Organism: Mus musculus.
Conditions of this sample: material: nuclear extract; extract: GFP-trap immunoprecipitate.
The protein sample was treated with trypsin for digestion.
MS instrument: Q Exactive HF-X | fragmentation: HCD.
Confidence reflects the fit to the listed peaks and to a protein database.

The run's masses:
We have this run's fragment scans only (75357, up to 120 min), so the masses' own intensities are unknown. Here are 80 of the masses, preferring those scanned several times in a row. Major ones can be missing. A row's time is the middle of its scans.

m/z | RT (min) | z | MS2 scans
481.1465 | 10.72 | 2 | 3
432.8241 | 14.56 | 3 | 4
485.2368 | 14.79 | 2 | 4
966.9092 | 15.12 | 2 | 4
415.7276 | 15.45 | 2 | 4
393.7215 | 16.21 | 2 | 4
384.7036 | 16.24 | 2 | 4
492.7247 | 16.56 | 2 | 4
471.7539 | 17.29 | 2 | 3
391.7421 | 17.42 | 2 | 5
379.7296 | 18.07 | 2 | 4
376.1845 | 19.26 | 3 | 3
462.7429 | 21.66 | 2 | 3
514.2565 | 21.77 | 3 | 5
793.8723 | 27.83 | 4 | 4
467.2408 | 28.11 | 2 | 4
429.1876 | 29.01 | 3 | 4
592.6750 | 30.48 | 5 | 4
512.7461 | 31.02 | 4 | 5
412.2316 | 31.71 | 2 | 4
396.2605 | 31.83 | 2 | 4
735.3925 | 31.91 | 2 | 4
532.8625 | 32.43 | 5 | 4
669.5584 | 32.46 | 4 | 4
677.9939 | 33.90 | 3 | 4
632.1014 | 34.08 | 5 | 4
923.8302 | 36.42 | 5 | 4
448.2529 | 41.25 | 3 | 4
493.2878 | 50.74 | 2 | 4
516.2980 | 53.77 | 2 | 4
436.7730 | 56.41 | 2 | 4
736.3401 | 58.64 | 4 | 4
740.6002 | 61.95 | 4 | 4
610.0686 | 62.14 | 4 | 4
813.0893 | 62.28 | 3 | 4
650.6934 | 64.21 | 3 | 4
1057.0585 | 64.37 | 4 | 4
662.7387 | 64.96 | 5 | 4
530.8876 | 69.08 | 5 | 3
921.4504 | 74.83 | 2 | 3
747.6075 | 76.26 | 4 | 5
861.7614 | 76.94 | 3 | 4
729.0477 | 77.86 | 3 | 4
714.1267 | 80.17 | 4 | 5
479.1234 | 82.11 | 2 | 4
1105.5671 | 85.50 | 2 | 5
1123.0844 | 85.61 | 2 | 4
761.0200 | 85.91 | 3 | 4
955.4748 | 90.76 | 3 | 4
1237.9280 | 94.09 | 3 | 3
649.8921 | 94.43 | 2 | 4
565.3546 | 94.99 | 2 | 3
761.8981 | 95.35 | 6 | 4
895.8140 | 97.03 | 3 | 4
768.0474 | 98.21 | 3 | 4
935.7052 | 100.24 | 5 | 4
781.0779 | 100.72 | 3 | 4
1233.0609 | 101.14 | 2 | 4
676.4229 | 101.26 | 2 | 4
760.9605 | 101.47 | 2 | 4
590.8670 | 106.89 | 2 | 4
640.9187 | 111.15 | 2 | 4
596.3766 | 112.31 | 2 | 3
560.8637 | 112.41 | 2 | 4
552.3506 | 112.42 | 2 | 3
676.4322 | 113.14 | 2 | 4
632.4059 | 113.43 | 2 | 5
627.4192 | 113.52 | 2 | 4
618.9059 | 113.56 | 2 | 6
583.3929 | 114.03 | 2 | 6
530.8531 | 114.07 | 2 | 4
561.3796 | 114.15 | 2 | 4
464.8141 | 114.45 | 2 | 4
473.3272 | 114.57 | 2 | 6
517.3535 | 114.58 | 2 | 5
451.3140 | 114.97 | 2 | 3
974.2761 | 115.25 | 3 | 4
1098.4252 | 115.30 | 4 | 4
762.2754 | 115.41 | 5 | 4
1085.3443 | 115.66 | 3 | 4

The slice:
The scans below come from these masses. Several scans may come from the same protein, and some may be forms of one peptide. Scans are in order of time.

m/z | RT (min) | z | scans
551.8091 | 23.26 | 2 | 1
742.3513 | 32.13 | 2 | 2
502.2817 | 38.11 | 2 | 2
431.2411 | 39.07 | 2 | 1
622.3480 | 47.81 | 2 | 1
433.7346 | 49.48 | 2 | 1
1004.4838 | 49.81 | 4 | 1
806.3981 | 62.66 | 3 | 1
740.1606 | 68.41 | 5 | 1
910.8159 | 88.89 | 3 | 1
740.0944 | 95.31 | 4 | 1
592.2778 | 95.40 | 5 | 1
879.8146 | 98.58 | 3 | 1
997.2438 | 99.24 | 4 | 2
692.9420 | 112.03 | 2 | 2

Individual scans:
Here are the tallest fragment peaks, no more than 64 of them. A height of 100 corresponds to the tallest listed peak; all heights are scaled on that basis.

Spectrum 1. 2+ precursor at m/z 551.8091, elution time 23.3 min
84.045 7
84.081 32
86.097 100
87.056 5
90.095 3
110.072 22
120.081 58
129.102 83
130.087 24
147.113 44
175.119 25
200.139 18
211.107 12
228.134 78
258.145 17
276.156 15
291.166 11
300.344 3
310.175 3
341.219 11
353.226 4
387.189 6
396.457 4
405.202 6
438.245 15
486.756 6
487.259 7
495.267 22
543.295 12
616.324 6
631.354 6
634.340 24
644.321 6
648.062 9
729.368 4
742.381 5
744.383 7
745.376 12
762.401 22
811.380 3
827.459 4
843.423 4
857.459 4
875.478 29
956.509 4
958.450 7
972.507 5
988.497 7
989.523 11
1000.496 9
Peak annotations: [(147.113, "y1 +K"), (276.156, "y2 +E"), (405.202, "y3 +E"), (634.340, "y5 +TK"), (762.401, "y6 +Q"), (875.478, "y7 +L"), (438.245, "y7^2+"), (989.523, "y8 +N"), (495.267, "y8^2+"), (228.134, "b2 +LN"), (341.219, "b3 +L"), (827.459, "b7"), (956.509, "b8 +E"), (129.102, "y1-H2O"), (130.087, "y1-NH3"), (258.145, "y2-H2O"), (387.189, "y3-H2O"), (616.324, "y5-H2O"), (744.383, "y6-H2O"), (745.376, "y6-NH3"), (972.507, "y8-NH3"), (486.756, "y8-NH3^2+"), (211.107, "b2-NH3"), (200.139, "a2"), (543.295, "parent-NH3^2+"), (84.045, "imm. E-H2O"), (84.081, "imm. K-NH3"), (86.097, "imm. L/I"), (87.056, "imm. N"), (487.259, "y8-NH3^2+ 13C")]
Proposed sequence: LNLQTKEEK
Confidence: 99%
Source protein: U11/U12 small nuclear ribonucleoprotein 35 kDa protein (Snrnp35, Q9D384)

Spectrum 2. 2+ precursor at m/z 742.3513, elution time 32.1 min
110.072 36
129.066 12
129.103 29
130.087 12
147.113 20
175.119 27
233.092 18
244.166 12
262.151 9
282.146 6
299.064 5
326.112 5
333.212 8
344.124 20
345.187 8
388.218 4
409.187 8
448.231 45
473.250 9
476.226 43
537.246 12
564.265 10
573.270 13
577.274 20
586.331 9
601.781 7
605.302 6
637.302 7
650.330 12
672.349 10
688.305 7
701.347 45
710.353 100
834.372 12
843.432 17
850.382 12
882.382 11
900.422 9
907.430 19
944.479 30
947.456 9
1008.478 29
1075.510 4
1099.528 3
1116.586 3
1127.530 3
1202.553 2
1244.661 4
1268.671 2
Peak annotations: [(175.119, "y1 +R"), (262.151, "y2 +S"), (409.187, "y3 +M[Oxidation]"), (537.246, "y4 +Q"), (650.330, "y5 +L"), (907.430, "y7 +EQ"), (1008.478, "y8 +T"), (573.270, "y9^2+ +H"), (1202.553, "y10 +G"), (601.781, "y10^2+"), (637.302, "y11^2+ +A"), (282.146, "b3 +[Glu->pyro-Glu]-EVA"), (476.226, "b5 +GH"), (577.274, "b6 +T"), (834.372, "b8 +EQ"), (947.456, "b9 +L"), (1075.510, "b10 +Q"), (345.187, "y3-CH4SO"), (473.250, "y4-CH4SO"), (586.331, "y5-CH4SO"), (843.432, "y7-CH4SO"), (944.479, "y8-CH4SO"), (1127.530, "y9-H2O"), (564.265, "y9-H2O^2+"), (605.302, "y11-CH4SO^2+"), (688.305, "b7-H2O"), (448.231, "a5"), (710.353, "parent-CH4SO^2+"), (110.072, "imm. H")]
Proposed sequence: [Glu->pyro-Glu]-EVAGHTEQLQM[Oxidation]SR
Confidence: 75%

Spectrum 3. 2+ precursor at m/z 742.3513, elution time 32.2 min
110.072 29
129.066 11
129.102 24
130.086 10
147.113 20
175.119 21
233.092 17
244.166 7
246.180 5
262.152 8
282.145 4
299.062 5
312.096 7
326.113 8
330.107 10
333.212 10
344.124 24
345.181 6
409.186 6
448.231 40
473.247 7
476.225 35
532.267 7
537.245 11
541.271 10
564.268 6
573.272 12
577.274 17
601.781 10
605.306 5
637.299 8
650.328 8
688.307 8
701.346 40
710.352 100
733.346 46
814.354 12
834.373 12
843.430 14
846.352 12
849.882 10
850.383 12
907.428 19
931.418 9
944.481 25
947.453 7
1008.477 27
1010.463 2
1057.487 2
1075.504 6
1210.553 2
Peak annotations: [(175.119, "y1 +R"), (262.152, "y2 +S"), (409.186, "y3 +M[Oxidation]"), (537.245, "y4 +Q"), (650.328, "y5 +L"), (907.428, "y7 +EQ"), (1008.477, "y8 +T"), (573.272, "y9^2+ +H"), (601.781, "y10^2+ +G"), (637.299, "y11^2+ +A"), (282.145, "b3 +[Glu->pyro-Glu]-EVA"), (476.225, "b5 +GH"), (577.274, "b6 +T"), (834.373, "b8 +EQ"), (947.453, "b9 +L"), (473.247, "y4-CH4SO"), (843.430, "y7-CH4SO"), (944.481, "y8-CH4SO"), (541.271, "y9-CH4SO^2+"), (564.268, "y9-H2O^2+"), (605.306, "y11-CH4SO^2+"), (688.307, "b7-H2O"), (448.231, "a5"), (710.352, "parent-CH4SO^2+"), (733.346, "parent-H2O^2+"), (110.072, "imm. H")]
Proposed sequence: [Glu->pyro-Glu]-EVAGHTEQLQM[Oxidation]SR
Confidence: 70%

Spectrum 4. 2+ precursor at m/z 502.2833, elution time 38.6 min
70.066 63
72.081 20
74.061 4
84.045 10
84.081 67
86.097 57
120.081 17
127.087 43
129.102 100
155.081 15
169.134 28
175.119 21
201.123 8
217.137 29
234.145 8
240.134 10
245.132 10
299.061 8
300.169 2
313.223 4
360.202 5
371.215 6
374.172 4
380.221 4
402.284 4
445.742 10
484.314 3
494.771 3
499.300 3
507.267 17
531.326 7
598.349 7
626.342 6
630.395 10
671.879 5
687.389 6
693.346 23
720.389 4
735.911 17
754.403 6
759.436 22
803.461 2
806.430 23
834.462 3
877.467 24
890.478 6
Peak annotations: [(175.119, "y1 +R"), (402.284, "y3 +KV"), (531.326, "y4 +E"), (630.395, "y5 +V"), (759.436, "y6 +E"), (380.221, "y6^2+"), (890.478, "y7 +M"), (445.742, "y7^2+"), (245.132, "b2 +LM"), (374.172, "b3 +E"), (371.215, "y6-H2O^2+"), (217.137, "a2"), (72.081, "imm. V"), (84.045, "imm. E-H2O"), (84.081, "imm. K-NH3"), (86.097, "imm. L/I")]
Proposed sequence: LMEVEKVR
Confidence: 99%
Source protein: Putative RNA-binding protein Luc7-like 1 (Luc7l, Q9CYI4)

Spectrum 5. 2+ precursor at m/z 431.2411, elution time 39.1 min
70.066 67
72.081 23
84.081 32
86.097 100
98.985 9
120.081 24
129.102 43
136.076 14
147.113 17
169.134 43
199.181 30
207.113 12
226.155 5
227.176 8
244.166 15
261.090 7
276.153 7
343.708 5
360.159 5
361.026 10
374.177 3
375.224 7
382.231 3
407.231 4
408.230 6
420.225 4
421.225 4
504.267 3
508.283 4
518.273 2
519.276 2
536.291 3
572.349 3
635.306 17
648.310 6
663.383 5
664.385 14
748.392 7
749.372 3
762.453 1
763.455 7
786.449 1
Peak annotations: [(147.113, "y1 +K"), (276.153, "y2 +E"), (375.224, "y3 +V"), (504.267, "y4 +E"), (635.306, "y5 +M"), (748.392, "y6 +L"), (227.176, "b2 +IL"), (129.102, "y1-H2O"), (199.181, "a2"), (360.159, "MEV internal"), (374.177, "LME internal"), (72.081, "imm. V"), (84.081, "imm. K-NH3"), (86.097, "imm. L/I")]
Proposed sequence: ILMEVEK
Confidence: 99%
Source protein: Putative RNA-binding protein Luc7-like 1 (Luc7l, Q9CYI4)

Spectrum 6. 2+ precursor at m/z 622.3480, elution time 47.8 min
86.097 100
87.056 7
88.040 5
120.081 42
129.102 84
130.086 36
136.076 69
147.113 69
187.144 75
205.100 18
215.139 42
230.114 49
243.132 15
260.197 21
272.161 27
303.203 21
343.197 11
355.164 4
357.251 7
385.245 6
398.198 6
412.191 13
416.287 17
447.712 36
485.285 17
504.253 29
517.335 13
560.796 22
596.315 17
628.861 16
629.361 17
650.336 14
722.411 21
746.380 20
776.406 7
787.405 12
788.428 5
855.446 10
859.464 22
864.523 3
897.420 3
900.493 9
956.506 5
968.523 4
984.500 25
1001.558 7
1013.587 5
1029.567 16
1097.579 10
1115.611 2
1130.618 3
Peak annotations: [(147.113, "y1 +K"), (260.197, "y2 +L"), (1001.558, "y8"), (1130.618, "y9 +E"), (243.132, "b2 +LE"), (855.446, "b7"), (984.500, "b8 +E"), (1097.579, "b9 +L"), (129.102, "y1-H2O"), (130.086, "y1-NH3"), (596.315, "b5-NH3"), (215.139, "a2"), (956.506, "a8"), (86.097, "imm. L/I"), (88.040, "imm. D")]
Proposed sequence: LEVDRLEELK
Confidence: 65%
Source protein: Protein regulator of cytokinesis 1 (Prc1, Q99K43), if the peptide is right
Probably co-isolated: TLGIISQASTPR/2 at m/z 622.35, with b3 272.161, b4 385.245, y7 746.380, y8 859.464, y10 1029.567

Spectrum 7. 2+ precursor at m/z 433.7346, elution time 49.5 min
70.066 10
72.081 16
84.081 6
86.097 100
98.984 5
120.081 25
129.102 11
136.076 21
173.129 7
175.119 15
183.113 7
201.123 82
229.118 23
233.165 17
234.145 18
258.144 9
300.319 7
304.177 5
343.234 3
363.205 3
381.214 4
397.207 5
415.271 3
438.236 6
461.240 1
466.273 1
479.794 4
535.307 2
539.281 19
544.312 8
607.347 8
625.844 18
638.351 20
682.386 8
Peak annotations: [(234.145, "y2 +SK"), (381.214, "y3 +F"), (438.236, "y4 +G"), (539.281, "y5 +T"), (638.351, "y6 +V"), (229.118, "b2 +DL"), (129.102, "y1-H2O"), (363.205, "y3-H2O"), (201.123, "a2"), (258.144, "VTG internal"), (72.081, "imm. V"), (84.081, "imm. K-NH3"), (86.097, "imm. L/I"), (120.081, "imm. F")]
Proposed sequence: DLVTGFSK
Confidence: 99%
Source protein: U11/U12 small nuclear ribonucleoprotein 35 kDa protein (Snrnp35, Q9D384)

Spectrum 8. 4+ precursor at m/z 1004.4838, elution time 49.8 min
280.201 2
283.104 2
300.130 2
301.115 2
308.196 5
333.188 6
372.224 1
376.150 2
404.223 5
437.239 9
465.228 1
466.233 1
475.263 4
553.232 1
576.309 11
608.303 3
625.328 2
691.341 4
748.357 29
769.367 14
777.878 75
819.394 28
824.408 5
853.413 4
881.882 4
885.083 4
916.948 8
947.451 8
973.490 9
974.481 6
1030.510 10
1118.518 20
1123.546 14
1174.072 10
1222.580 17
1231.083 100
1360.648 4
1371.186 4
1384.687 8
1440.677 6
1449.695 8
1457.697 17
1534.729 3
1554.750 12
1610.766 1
Peak annotations: [(333.188, "y3 +SAR"), (404.223, "y4 +A"), (475.263, "y5 +A"), (576.309, "y6 +T"), (691.341, "y7 +D"), (748.357, "y8 +G"), (819.394, "y9 +A"), (947.451, "y10 +Q"), (1118.518, "y12 +GN"), (1360.648, "y14 +IE"), (1457.697, "y15 +P"), (1554.750, "y16 +P"), (777.878, "y16^2+"), (466.233, "b7^2+"), (824.408, "b14^2+"), (916.948, "b16^2+ +GQ"), (973.490, "b17^2+ +L"), (1030.510, "b18^2+ +N"), (1123.546, "b20^2+ +GE"), (1174.072, "b21^2+ +T"), (1231.083, "b22^2+ +N"), (853.413, "b23^3+ +P"), (1384.687, "b25^2+ +PI"), (1534.729, "b28^2+ +EGN"), (465.228, "y10-H2O^2+"), (1440.677, "y15-NH3"), (769.367, "y16-NH3^2+"), (1222.580, "b22-NH3^2+"), (283.104, "NGE-H2O internal"), (300.130, "GNQ internal"), (301.115, "NGE internal"), (308.196, "PPI internal"), (437.239, "PPIE internal"), (608.303, "PPIEGN internal")]
Proposed sequence: FREIQQELSSGRSEGQLNGETNPPIEGNQAGDTAASAR
Confidence: 99%
Source protein: Protein SON (Son, Q9QX47)

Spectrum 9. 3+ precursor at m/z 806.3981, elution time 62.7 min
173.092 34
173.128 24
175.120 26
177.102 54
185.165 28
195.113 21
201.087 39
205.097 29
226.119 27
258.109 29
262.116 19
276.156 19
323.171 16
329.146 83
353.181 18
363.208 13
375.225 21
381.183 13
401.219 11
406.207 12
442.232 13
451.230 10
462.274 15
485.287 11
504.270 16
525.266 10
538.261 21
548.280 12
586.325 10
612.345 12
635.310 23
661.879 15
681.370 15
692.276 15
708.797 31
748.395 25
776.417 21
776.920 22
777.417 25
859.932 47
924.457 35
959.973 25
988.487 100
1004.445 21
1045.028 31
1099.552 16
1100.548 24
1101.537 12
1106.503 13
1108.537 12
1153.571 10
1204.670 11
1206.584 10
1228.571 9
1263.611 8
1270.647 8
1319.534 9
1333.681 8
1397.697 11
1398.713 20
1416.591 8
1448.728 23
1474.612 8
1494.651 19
Relative to scan 5, this peptide measures about 1555.70 Da heavier. The peaks in common include scan 5's y2, y3, y4, y5 and y6.
Peak annotations: [(276.156, "y2 +EK"), (375.225, "y3 +V"), (504.270, "y4 +E"), (635.310, "y5 +M"), (748.395, "y6 +L"), (1204.670, "y10"), (1333.681, "y11 +E"), (1448.728, "y12 +D"), (859.932, "y15^2+ +GNV"), (924.457, "y16^2+ +E"), (959.973, "y17^2+ +A"), (988.487, "y18^2+ +G"), (1045.028, "y19^2+ +L"), (201.087, "b2 +AE"), (329.146, "b3 +Q"), (442.232, "b4 +L"), (1100.548, "y20-NH3^2+"), (173.092, "a2"), (258.109, "EQ internal")]
Proposed sequence: AEQLGAEGNVDESQKILMEVEK
Confidence: 99%
Source protein: Putative RNA-binding protein Luc7-like 1 (Luc7l, Q9CYI4)

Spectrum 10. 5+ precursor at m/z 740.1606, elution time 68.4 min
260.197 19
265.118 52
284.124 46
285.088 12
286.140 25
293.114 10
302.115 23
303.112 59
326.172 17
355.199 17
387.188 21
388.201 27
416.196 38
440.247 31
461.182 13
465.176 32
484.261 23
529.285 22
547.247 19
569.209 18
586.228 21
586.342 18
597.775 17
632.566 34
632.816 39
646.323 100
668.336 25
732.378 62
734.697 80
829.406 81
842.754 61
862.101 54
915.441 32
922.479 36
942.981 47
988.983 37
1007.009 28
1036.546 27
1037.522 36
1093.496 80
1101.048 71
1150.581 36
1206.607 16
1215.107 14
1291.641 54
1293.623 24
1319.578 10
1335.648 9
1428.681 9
Peak annotations: [(260.197, "y2 +LK"), (440.247, "y8^2+"), (1291.641, "y12"), (646.323, "y12^2+"), (1428.681, "y13 +H"), (942.981, "y17^2+"), (1007.009, "y18^2+ +Q"), (1101.048, "y20^2+ +GM"), (1150.581, "y21^2+ +V"), (1215.107, "y22^2+ +E"), (842.754, "y23^3+ +P"), (303.112, "b3 +GMN"), (416.196, "b4 +L"), (529.285, "b5 +L"), (388.201, "a4"), (284.124, "GPE internal"), (286.140, "EVG internal"), (326.172, "PEV internal")]
Proposed sequence: GMNLLGGDENLGPEVGMQETLLHPGEEPRDGGHLK
Confidence: 90%
Source protein: Protein SON (Son, Q9QX47)

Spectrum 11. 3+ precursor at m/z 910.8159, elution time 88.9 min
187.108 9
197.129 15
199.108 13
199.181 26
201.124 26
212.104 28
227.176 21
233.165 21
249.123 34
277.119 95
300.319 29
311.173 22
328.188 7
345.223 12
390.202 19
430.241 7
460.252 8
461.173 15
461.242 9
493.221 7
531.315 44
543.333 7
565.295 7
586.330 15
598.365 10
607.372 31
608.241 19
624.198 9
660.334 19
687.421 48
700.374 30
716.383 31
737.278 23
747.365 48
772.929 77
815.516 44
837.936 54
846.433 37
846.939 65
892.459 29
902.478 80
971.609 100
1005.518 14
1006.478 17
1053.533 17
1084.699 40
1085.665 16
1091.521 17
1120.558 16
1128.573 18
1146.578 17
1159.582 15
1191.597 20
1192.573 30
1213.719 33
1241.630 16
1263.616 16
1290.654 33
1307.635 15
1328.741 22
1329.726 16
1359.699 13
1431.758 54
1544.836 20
Peak annotations: [(345.223, "y3 +IGR"), (460.252, "y4 +D"), (660.334, "y6 +EA"), (747.365, "y7 +S"), (846.433, "y8 +V"), (1091.521, "y11 +CAA"), (1192.573, "y12 +T"), (1263.616, "y13 +A"), (227.176, "b2 +IL"), (1241.630, "b24-NH3^2+"), (199.181, "a2")]
Proposed sequence: ILPISETKEITELATCAAVSEADIGR
Confidence: 90%
Source protein: Protein SON (Son, Q9QX47)

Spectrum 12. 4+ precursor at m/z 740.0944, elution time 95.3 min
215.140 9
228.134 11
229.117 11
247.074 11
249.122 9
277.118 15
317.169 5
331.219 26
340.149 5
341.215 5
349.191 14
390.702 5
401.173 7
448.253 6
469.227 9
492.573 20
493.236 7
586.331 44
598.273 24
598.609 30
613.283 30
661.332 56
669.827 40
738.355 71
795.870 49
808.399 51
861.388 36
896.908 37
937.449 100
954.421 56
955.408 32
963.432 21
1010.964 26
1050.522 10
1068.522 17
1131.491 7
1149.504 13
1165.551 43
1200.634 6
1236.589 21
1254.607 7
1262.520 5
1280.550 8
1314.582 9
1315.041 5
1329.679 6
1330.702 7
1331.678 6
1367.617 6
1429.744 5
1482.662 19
Peak annotations: [(331.219, "y2 +RR"), (613.283, "y10^2+"), (669.827, "y11^2+ +L"), (738.355, "y12^2+ +H"), (492.573, "y12^3+"), (795.870, "y13^2+ +D"), (861.388, "y14^2+ +M"), (896.908, "y15^2+ +A"), (598.273, "y15^3+"), (954.421, "y16^2+ +D"), (1010.964, "y17^2+ +L"), (401.173, "b3 +ERD"), (661.332, "b5 +LF"), (808.399, "b6 +F"), (937.449, "b7 +E"), (469.227, "b7^2+"), (1050.522, "b8 +L"), (1165.551, "b9 +D"), (1236.589, "b10 +A"), (1367.617, "b11 +M"), (1482.662, "b12 +D"), (249.122, "b4-NH3^2+"), (229.117, "DL internal"), (247.074, "MD internal"), (277.118, "FE internal"), (598.609, "y15^3+ 13C")]
Proposed sequence: ERDLFFELDAMDHLESFIAECDRR
Confidence: 99%
Source protein: Putative RNA-binding protein Luc7-like 1 (Luc7l, Q9CYI4)

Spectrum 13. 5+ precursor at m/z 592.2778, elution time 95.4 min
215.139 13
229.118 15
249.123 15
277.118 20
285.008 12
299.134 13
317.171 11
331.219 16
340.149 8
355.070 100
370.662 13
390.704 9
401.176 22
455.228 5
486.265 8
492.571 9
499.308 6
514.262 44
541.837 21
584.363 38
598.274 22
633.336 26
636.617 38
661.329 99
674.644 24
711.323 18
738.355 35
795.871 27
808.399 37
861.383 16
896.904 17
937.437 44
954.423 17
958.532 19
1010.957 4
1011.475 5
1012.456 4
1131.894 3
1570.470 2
The same neutral mass as scan 12, in a different charge state and at about the same time. The peaks in common include scan 12's y12^2+, y12^3+, y13^2+, y14^2+, y15^2+, y15^3+, y16^2+ and y17^2+.
Peak annotations: [(331.219, "y2 +RR"), (738.355, "y12^2+"), (492.571, "y12^3+"), (795.871, "y13^2+ +D"), (861.383, "y14^2+ +M"), (896.904, "y15^2+ +A"), (598.274, "y15^3+"), (954.423, "y16^2+ +D"), (636.617, "y16^3+"), (1010.957, "y17^2+ +L"), (401.176, "b3 +ERD"), (514.262, "b4 +L"), (661.329, "b5 +F"), (808.399, "b6 +F"), (937.437, "b7 +E"), (249.123, "b4-NH3^2+"), (486.265, "a4"), (633.336, "a5"), (229.118, "DL internal"), (277.118, "FE internal")]
Proposed sequence: ERDLFFELDAMDHLESFIAECDRR
Confidence: 90%
Source protein: Putative RNA-binding protein Luc7-like 1 (Luc7l, Q9CYI4)

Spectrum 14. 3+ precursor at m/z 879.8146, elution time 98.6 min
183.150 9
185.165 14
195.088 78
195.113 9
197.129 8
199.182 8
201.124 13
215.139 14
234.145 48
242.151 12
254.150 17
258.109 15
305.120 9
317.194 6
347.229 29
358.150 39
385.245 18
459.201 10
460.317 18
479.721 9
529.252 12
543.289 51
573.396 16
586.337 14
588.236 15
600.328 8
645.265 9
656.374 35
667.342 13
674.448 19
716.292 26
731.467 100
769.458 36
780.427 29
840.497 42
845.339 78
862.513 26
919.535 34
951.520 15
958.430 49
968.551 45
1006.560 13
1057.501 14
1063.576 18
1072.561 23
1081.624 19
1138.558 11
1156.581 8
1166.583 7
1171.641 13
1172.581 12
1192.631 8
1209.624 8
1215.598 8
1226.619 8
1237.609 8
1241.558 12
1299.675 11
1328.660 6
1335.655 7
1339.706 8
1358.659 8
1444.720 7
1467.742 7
Peak annotations: [(317.194, "y3 +AAR"), (543.289, "y5 +PE"), (656.374, "y6 +L"), (769.458, "y7 +I"), (840.497, "y8 +A"), (968.551, "y9 +Q"), (1081.624, "y10 +L"), (600.328, "b5"), (1072.561, "b9"), (1171.641, "b10 +V"), (951.520, "y9-NH3")]
Proposed sequence: TKEQIVEMLVQEQLQAILPEAAR
Confidence: 99%
Source protein: SCAN domain-containing protein 1 (Scand1, Q571L0)

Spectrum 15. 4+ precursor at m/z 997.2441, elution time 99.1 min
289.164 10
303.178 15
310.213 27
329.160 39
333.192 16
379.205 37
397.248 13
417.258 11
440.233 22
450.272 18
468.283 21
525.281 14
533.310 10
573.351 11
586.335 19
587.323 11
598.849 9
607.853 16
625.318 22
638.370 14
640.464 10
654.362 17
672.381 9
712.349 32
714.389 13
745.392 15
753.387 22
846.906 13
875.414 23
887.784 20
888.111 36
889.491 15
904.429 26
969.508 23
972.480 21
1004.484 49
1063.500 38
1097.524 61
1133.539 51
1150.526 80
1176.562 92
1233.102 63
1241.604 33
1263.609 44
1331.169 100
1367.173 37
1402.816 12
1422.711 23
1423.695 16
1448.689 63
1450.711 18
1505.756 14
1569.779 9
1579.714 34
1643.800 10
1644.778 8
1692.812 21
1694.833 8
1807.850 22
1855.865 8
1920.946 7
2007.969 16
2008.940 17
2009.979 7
Peak annotations: nothing assigned
Proposed sequence: unknown

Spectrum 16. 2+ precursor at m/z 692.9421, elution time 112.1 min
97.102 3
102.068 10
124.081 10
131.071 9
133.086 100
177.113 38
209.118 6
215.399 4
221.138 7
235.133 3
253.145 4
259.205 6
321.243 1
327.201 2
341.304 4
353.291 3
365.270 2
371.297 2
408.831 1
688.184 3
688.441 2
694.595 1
Peak annotations: nothing assigned
Proposed sequence: no reliable match

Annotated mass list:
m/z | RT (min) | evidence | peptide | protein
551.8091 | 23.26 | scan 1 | LNLQTKEEK | Snrnp35
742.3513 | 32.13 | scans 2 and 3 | [Glu->pyro-Glu]-EVAGHTEQLQM[Oxidation]SR (uncertain) | -
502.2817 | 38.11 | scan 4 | LMEVEKVR | Luc7l
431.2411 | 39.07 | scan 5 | ILMEVEK | Luc7l
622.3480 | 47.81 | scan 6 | LEVDRLEELK (uncertain) | Prc1, if the peptide is right
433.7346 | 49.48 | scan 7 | DLVTGFSK | Snrnp35
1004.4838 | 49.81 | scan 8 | FREIQQELSSGRSEGQLNGETNPPIEGNQAGDTAASAR | Son
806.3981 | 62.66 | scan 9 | AEQLGAEGNVDESQKILMEVEK | Luc7l
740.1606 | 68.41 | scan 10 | GMNLLGGDENLGPEVGMQETLLHPGEEPRDGGHLK | Son
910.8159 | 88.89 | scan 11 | ILPISETKEITELATCAAVSEADIGR | Son
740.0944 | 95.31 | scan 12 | ERDLFFELDAMDHLESFIAECDRR | Luc7l
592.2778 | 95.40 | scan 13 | ERDLFFELDAMDHLESFIAECDRR | Luc7l
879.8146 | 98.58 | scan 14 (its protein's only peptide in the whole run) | TKEQIVEMLVQEQLQAILPEAAR | Scand1 (rests on one peptide)
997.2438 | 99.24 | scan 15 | no label | -
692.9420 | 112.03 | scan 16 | no label | -

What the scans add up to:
- Scans 1 and 7: 2 peptides of U11/U12 small nuclear ribonucleoprotein 35 kDa protein (Snrnp35, Q9D384). These scans cover residues 58-66 and 85-92 of its 244 residues.
- Scans 4, 5, 9, 12 and 13: 4 peptides of Putative RNA-binding protein Luc7-like 1 (Luc7l, Q9CYI4). These scans cover residues 77-100 and 140-163 of its 371 residues.
- Scans 8, 10 and 11: 3 peptides of Protein SON (Son, Q9QX47). These scans cover residues 17-54, 1515-1549 and 1595-1620 of its 2444 residues.